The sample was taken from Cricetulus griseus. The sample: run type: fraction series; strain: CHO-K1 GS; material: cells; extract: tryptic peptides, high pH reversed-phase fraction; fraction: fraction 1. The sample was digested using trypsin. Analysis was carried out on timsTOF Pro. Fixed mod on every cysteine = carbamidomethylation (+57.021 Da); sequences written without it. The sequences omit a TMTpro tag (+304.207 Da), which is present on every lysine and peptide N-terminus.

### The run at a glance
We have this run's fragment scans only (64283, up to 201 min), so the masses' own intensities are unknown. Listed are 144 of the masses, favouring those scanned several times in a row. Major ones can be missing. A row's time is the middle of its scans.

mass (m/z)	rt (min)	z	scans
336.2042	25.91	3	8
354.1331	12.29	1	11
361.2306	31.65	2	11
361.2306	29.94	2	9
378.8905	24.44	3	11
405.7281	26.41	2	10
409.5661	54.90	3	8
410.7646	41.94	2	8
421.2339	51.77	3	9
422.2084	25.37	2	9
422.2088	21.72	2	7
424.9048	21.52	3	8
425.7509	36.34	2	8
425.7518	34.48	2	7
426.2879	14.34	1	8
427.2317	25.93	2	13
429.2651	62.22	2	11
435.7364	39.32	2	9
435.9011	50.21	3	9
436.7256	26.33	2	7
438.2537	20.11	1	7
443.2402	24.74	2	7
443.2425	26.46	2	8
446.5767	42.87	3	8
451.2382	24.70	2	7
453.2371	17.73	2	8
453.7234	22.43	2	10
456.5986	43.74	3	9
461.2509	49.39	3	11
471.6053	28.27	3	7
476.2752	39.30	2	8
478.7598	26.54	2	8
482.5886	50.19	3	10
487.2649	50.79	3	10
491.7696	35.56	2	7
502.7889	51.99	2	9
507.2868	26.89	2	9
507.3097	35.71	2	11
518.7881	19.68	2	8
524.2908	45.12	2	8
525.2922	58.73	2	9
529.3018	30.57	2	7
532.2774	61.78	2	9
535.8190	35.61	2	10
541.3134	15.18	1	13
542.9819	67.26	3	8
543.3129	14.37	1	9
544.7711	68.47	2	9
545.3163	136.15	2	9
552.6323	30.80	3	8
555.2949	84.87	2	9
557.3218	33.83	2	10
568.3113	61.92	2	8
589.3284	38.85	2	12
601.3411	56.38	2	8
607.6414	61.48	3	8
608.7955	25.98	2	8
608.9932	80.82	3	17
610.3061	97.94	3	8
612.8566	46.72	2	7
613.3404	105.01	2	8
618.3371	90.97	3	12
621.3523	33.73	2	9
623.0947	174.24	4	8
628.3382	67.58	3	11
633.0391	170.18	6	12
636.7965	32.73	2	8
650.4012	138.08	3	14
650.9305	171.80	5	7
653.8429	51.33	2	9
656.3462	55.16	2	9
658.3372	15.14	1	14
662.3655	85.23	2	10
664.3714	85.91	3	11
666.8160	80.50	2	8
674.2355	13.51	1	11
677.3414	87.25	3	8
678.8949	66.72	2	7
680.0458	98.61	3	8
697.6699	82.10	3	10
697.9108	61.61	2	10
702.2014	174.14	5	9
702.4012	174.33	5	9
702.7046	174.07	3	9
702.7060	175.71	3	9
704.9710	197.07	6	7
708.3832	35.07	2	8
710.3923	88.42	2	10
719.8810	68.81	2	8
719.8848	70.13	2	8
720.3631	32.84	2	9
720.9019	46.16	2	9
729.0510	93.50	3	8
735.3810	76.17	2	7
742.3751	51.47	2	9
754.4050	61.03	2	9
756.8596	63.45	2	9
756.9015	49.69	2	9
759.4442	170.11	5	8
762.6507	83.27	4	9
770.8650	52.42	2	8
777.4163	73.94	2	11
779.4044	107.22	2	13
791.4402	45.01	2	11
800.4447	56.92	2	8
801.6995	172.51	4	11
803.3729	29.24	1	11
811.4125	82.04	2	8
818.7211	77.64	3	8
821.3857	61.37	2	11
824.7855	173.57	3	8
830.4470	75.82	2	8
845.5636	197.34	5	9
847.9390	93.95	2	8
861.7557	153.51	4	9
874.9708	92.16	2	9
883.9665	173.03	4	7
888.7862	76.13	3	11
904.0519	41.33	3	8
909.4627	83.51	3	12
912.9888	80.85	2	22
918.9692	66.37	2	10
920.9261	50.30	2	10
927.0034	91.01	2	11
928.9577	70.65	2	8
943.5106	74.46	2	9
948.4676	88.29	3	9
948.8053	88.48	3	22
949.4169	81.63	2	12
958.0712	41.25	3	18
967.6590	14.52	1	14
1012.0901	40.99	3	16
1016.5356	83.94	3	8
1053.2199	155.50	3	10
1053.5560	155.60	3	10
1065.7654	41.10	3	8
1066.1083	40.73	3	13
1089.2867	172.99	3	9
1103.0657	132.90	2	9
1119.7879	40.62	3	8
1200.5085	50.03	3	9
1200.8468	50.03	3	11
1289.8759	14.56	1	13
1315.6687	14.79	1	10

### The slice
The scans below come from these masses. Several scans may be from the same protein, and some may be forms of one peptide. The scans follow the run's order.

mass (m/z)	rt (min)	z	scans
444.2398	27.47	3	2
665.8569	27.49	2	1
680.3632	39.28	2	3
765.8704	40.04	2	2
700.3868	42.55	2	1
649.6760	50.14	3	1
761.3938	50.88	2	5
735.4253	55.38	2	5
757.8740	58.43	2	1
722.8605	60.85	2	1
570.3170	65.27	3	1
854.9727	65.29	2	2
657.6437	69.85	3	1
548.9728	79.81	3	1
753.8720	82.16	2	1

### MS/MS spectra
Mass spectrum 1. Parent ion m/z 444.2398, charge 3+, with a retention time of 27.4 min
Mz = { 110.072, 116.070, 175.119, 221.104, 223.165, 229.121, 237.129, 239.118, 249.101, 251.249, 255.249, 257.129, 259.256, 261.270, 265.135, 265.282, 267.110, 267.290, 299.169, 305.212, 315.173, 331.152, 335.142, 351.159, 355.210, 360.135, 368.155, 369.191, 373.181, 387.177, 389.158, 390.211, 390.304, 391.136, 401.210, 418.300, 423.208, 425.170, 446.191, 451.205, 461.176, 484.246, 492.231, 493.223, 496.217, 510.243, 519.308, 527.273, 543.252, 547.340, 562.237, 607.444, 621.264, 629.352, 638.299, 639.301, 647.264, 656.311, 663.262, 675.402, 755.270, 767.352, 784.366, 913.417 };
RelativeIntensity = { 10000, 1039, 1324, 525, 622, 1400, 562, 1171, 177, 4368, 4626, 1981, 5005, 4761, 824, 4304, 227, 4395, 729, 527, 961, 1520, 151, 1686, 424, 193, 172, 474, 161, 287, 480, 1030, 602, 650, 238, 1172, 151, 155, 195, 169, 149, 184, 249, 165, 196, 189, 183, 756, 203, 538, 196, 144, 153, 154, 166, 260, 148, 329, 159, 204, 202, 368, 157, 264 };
Labelled peaks:
110.072 immonium H
175.119 y1
368.155 internal EHT
373.181 y3-NH3
390.211 y3
390.304 a1
418.300 b1
496.217 internal QEHT
510.243 y4-NH3
527.273 y4
547.340 b2
638.299 y5-H2O
656.311 y5
675.402 b3
767.352 y6-NH3
784.366 y6
913.417 y7
Top candidate: LEQEHTNR, probability 99%

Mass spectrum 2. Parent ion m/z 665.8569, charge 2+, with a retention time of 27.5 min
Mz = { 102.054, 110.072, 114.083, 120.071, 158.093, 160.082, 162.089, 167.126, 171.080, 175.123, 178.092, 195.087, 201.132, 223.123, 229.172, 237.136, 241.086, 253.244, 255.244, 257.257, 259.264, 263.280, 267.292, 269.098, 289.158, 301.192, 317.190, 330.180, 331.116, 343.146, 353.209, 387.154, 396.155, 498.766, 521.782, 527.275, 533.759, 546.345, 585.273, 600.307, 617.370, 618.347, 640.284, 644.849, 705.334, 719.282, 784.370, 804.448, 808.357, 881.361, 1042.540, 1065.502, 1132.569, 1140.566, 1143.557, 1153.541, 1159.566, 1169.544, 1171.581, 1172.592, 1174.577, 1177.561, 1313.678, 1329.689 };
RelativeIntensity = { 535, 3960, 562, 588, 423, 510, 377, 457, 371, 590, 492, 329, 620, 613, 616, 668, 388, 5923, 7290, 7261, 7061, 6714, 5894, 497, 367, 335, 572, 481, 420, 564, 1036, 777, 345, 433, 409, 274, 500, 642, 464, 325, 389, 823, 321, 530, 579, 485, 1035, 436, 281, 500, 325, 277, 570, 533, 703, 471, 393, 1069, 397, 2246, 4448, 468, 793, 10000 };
Labelled peaks:
102.054 immonium E
110.072 immonium H
158.093 y1-NH3
289.158 y2
521.782 b6++
527.275 y4
784.370 y6
804.448 b4
1042.540 b6
Top candidate: LEQEHTNR, probability 80%; else another sequence or form, probability 20%

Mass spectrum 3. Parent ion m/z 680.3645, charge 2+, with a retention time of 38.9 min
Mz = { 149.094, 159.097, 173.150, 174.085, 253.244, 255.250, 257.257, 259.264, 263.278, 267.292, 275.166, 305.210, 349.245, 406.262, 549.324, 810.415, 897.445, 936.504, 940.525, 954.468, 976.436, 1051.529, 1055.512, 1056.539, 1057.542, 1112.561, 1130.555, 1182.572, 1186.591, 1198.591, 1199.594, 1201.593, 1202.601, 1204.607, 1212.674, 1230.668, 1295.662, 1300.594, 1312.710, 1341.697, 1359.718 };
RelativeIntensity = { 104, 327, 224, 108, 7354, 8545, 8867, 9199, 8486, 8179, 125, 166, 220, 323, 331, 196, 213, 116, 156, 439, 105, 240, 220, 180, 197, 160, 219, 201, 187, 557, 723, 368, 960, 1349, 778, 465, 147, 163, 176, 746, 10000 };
Labelled peaks:
406.262 b1
549.324 b5++
810.415 y4
897.445 y5
954.468 y6
1212.674 b6
1359.718 prec
Top candidate: TGSKDDE, probability 90%

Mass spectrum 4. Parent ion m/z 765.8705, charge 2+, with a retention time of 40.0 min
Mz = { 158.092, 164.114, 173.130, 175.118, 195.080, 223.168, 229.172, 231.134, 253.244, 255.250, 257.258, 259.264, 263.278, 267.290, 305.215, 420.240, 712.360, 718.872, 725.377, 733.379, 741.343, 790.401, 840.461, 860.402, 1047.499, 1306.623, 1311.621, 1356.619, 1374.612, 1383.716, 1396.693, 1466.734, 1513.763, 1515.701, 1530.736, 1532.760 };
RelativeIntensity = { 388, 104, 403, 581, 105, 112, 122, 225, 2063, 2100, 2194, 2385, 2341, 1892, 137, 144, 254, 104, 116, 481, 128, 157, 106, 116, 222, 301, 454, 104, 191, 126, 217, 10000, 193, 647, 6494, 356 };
Labelled peaks:
158.092 y1-NH3
175.118 y1
305.215 tag ion
420.240 b1
733.379 y6
1356.619 b10
1530.736 prec
Top candidate: DSGSM[Oxidation]SLQETR, probability 90%

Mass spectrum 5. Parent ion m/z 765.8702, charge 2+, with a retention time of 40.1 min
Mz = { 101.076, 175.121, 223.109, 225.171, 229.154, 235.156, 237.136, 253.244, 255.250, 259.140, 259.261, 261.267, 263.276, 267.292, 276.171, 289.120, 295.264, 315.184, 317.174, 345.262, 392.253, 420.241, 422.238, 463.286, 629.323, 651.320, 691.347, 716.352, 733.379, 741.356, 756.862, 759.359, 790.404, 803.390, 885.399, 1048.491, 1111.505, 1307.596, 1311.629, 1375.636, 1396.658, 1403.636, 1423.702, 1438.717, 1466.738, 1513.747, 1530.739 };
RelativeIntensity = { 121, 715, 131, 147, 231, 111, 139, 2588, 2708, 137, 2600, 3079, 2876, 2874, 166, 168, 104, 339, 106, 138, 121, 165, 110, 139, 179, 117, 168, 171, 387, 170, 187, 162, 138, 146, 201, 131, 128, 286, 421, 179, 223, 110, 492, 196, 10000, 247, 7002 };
Same precursor as scan 4 and at about the same time. Shared peaks include that scan's b1, y1 and y6.
Labelled peaks:
175.121 y1
259.140 y2-NH3
276.171 y2
392.253 a1
420.241 b1
629.323 y5-NH3
651.320 b4
716.352 y6-NH3
733.379 y6
756.862 prec-H2O++
885.399 b6
1111.505 y10
1530.739 prec
Top candidate: DSGSM[Oxidation]SLQETR, probability 90%

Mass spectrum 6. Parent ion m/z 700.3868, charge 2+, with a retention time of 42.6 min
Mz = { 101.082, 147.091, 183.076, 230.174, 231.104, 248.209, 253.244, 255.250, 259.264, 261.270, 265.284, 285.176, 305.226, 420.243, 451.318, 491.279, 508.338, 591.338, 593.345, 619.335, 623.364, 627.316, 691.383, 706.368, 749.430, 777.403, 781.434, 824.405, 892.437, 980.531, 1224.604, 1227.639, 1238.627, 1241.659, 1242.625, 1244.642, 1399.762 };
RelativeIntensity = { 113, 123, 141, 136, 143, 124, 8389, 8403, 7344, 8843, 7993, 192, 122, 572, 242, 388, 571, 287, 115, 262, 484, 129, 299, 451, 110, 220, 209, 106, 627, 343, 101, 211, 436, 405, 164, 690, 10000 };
Labelled peaks:
420.243 b1
451.318 y1
491.279 b2
508.338 y2
591.338 a3
619.335 b3
623.364 y3
691.383 prec-H2O++
706.368 b4
777.403 b5
781.434 y5
892.437 b6
980.531 y7
1399.762 prec
Top candidate: DAQSADGK, probability 90%

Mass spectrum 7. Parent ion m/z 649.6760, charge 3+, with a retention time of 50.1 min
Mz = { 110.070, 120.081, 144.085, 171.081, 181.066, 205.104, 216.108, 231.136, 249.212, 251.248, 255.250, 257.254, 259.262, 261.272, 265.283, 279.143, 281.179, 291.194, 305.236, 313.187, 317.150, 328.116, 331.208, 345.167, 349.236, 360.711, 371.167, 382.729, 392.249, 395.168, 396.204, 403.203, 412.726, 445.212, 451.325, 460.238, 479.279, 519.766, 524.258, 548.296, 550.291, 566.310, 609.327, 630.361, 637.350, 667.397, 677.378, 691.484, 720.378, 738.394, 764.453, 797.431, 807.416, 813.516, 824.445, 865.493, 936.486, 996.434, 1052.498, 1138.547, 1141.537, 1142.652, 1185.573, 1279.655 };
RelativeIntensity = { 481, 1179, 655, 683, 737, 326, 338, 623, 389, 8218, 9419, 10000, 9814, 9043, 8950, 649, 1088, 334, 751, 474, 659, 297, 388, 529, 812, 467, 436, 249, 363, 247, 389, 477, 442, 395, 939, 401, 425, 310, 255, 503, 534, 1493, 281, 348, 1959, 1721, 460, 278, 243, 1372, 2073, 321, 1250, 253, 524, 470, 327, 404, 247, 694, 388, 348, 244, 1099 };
Labelled peaks:
382.729 y4++
392.249 b1
451.325 y1
479.279 b2
548.296 b3-H2O
566.310 b3
637.350 b4
667.397 y3
720.378 b5-H2O
738.394 b5
764.453 y4
807.416 b6-H2O
865.493 y5
Top candidate: SSSATSQETPSEK, probability 90%

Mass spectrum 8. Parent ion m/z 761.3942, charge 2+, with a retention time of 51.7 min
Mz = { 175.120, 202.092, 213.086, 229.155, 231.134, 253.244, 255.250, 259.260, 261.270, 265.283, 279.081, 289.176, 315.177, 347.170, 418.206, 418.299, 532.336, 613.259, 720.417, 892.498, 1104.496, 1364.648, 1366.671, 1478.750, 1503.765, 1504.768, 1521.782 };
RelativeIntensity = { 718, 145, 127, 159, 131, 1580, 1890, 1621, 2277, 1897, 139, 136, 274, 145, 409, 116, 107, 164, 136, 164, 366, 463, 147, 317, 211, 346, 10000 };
Labelled peaks:
175.120 y1
418.206 y3
418.299 b1
532.336 b2
613.259 y5-NH3
720.417 b4
892.498 b6
1104.496 y10
1521.782 prec
Top candidate: INSTATPDQDR, probability 90%

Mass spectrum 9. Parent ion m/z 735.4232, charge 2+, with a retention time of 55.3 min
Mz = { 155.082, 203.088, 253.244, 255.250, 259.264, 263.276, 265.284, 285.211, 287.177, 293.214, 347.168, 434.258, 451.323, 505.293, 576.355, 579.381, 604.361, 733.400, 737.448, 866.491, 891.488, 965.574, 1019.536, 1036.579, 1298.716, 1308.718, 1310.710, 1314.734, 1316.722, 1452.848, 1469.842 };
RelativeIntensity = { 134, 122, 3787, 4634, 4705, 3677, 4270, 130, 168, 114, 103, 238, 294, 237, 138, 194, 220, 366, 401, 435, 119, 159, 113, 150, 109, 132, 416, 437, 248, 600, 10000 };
Labelled peaks:
434.258 b1
451.323 y1
505.293 b2
579.381 y2
604.361 b3
733.400 b4
737.448 y4
866.491 y5
891.488 b6
965.574 y6
1019.536 b7
1036.579 y7
1469.842 prec
Top candidate: EAVEGTQK, probability 90%

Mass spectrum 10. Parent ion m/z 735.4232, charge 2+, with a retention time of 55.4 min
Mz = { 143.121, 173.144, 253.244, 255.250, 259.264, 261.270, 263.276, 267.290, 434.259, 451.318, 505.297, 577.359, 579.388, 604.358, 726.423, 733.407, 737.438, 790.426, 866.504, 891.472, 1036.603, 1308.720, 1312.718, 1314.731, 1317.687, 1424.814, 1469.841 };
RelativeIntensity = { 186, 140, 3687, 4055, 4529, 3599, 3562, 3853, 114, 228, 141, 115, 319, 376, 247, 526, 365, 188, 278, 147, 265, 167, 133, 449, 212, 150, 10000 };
Same precursor as scan 9 and at about the same time. Recurring here: that scan's b2, b3, b4, b6, y1, y2, y4 and y5.
Labelled peaks:
434.259 b1
451.318 y1
505.297 b2
579.388 y2
604.358 b3
726.423 prec-H2O++
733.407 b4
737.438 y4
790.426 b5
866.504 y5
891.472 b6
1036.603 y7
1469.841 prec
Top candidate: EAVEGTQK, probability 90%

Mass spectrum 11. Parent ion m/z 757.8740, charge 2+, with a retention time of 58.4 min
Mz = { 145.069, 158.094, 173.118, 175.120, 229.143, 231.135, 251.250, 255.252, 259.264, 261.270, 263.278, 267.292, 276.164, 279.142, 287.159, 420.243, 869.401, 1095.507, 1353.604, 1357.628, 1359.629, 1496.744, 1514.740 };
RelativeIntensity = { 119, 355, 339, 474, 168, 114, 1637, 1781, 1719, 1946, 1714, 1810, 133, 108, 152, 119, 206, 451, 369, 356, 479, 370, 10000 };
Against scan 5, this peptide measures about 15.99 Da lighter. The peaks in common include scan 5's b1, y1 and y2. Moved by the same mass: that scan's b6 to 869.401, y10 to 1095.507.
Labelled peaks:
158.094 y1-NH3
175.120 y1
276.164 y2
420.243 b1
869.401 b6
1095.507 y10
1514.740 prec
Top candidate: DSGSMSLQETR, probability 90%

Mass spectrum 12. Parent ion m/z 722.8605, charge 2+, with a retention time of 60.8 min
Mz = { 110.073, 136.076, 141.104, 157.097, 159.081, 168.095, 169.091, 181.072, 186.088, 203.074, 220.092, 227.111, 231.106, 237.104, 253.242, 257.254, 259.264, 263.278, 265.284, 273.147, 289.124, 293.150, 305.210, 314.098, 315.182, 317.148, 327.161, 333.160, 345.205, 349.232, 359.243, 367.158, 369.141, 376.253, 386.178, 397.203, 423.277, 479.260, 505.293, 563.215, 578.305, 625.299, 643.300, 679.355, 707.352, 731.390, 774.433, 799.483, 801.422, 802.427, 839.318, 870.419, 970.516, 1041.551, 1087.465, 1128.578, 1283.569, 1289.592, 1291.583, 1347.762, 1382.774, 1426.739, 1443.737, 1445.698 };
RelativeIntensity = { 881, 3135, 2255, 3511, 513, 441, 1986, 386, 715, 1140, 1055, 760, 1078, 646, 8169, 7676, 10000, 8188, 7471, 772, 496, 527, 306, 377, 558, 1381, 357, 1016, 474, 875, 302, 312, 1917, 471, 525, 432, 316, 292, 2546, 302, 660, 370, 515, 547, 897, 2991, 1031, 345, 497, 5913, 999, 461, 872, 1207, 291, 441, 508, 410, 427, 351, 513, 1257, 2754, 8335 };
Labelled peaks:
220.092 y2
317.148 y3
376.253 b1
505.293 b2
625.299 y7-H2O
643.300 y7
731.390 b4
774.433 a5
802.427 b5
970.516 b7
1041.551 b8
1128.578 b9
Top candidate: AEPEAPAASPSN, probability 99%

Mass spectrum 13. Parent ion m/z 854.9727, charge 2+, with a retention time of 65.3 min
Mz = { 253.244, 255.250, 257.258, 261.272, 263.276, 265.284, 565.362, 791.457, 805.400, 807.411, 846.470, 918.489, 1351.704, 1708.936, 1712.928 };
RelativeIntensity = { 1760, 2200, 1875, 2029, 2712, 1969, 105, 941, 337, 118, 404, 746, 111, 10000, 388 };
Labelled peaks:
565.362 y2
791.457 y4
805.400 b4
846.470 prec-NH3++
918.489 b5
1708.936 prec
Top candidate: ENQEIPENK, probability 90%

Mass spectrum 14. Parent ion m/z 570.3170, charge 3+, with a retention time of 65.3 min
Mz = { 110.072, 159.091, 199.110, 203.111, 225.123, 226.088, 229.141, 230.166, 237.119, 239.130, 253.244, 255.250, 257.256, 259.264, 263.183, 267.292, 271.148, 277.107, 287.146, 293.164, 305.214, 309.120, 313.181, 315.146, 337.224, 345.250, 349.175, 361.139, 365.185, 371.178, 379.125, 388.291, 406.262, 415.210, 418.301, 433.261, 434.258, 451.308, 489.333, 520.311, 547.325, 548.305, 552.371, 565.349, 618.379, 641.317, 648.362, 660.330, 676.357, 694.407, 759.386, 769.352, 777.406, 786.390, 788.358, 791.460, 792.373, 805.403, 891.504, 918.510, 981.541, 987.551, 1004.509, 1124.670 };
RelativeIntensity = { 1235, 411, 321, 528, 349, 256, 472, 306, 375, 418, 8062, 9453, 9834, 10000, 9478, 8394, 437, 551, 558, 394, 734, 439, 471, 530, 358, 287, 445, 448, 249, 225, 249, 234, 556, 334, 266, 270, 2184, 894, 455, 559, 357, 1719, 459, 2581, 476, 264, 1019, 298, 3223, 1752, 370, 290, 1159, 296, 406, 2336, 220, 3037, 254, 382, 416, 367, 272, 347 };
Labelled peaks:
305.214 tag ion
406.262 a1
434.258 b1
520.311 a2
548.305 b2
648.362 a3
676.357 b3
694.407 y3
777.406 a4
791.460 y4
805.403 b4
Top candidate: ENQEIPENK, probability 98%

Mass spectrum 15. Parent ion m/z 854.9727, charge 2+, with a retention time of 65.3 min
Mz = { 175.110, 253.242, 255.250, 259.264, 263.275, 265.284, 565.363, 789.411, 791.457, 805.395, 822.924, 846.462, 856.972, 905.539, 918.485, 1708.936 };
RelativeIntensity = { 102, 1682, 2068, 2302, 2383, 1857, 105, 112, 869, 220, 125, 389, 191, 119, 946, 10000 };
The same precursor as scan 13 and at about the same time. Shared peaks include scan 13's b4, b5, y2 and y4.
Labelled peaks:
565.363 y2
791.457 y4
805.395 b4
846.462 prec-NH3++
918.485 b5
1708.936 prec
Top candidate: ENQEIPENK, probability 90%

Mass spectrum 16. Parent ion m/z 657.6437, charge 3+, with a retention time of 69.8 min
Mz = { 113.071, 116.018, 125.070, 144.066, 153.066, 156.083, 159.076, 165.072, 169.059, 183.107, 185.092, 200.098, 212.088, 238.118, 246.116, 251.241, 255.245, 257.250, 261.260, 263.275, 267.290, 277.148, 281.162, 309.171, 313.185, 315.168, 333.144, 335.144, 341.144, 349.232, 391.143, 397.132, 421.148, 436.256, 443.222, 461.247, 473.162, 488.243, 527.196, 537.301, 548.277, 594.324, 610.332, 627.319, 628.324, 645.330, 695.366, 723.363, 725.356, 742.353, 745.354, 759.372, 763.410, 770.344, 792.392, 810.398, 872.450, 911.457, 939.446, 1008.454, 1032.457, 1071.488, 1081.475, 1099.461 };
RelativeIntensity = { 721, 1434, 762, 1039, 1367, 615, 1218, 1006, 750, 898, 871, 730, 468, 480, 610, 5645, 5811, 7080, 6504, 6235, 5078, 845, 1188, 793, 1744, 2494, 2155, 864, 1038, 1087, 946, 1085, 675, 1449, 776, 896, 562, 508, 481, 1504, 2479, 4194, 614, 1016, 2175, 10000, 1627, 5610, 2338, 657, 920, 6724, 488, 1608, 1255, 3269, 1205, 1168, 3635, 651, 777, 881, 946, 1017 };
Labelled peaks:
436.256 b1
461.247 y4
537.301 b2
548.277 y5
594.324 b3
627.319 y6-H2O
645.330 y6
695.366 a4
723.363 b4
742.353 y7-NH3
759.372 y7
792.392 b5-H2O
810.398 b5
872.450 y8
939.446 b6
1081.475 b7-H2O
1099.461 b7
Top candidate: MTGESECLNPSAQSR, probability 99%

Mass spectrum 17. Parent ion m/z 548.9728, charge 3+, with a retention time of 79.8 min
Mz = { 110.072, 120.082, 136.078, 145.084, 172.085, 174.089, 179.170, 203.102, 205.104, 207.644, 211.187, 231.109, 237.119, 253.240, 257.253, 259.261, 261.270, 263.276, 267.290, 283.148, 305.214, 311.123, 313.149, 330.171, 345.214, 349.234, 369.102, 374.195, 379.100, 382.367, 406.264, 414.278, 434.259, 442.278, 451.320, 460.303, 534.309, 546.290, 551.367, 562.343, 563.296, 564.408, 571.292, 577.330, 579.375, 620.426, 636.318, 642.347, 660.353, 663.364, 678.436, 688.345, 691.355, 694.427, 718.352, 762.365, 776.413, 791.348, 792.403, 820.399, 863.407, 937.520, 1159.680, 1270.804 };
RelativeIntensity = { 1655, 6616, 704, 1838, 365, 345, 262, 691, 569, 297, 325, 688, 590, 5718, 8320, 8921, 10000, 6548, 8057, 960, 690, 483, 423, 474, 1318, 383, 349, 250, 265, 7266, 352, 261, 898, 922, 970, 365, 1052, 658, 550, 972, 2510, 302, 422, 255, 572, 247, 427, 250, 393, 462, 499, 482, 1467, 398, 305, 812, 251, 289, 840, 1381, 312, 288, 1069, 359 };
Labelled peaks:
120.082 immonium F
305.214 tag ion
406.264 a1
434.259 b1
451.320 y1
562.343 y2-NH3
563.296 b2
579.375 y2
663.364 a3
678.436 y3
691.355 b3
792.403 a4
820.399 b4
937.520 y5-NH3
Top candidate: EEQEFVQK, probability 90%

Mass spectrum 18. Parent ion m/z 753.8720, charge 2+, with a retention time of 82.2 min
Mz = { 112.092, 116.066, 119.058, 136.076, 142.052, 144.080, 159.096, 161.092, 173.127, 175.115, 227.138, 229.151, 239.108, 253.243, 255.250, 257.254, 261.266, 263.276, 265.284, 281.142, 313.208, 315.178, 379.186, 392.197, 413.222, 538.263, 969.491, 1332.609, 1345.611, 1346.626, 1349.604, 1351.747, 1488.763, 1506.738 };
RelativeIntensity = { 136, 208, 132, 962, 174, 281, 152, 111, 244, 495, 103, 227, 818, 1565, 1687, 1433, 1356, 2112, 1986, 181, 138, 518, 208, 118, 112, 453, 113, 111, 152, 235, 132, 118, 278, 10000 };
Labelled peaks:
136.076 immonium Y
392.197 y3-NH3
538.263 y4
969.491 b6
1332.609 b9
1506.738 prec
Top candidate: SIYEGDESFR, probability 60%; else another sequence or form, probability 40%

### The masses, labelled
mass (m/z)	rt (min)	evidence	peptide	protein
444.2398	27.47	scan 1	LEQEHTNR	Slk
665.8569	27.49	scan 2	LEQEHTNR (uncertain)	Slk, if the peptide is right
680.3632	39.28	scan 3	TGSKDDE	Rwdd4
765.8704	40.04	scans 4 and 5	DSGSM[Oxidation]SLQETR	Slk
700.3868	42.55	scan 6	DAQSADGK	Slk
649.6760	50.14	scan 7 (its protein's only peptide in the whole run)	SSSATSQETPSEK	Fam210a (rests on one peptide)
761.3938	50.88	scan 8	INSTATPDQDR	Slk
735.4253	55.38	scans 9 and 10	EAVEGTQK	Slk
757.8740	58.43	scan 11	DSGSMSLQETR	Slk
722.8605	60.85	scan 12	AEPEAPAASPSN	Slk
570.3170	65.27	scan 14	ENQEIPENK	Slk
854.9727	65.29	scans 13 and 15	ENQEIPENK	Slk
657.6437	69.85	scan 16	MTGESECLNPSAQSR	Slk
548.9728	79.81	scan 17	EEQEFVQK	Slk
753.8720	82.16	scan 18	SIYEGDESFR (uncertain)	Rwdd4, if the peptide is right

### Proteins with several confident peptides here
- Scans 1, 4, 5, 6, 8, 9, 10, 11, 12, 13, 14, 15, 16 and 17: 9 peptides of non-specific serine/threonine protein kinase (Slk, G3IGI9). These scans cover residues 474-482, 567-582, 695-706, 779-789, 895-902, 931-938, 1064-1074 and 1178-1192 of its 1207 residues. Scan 2 may belong here too.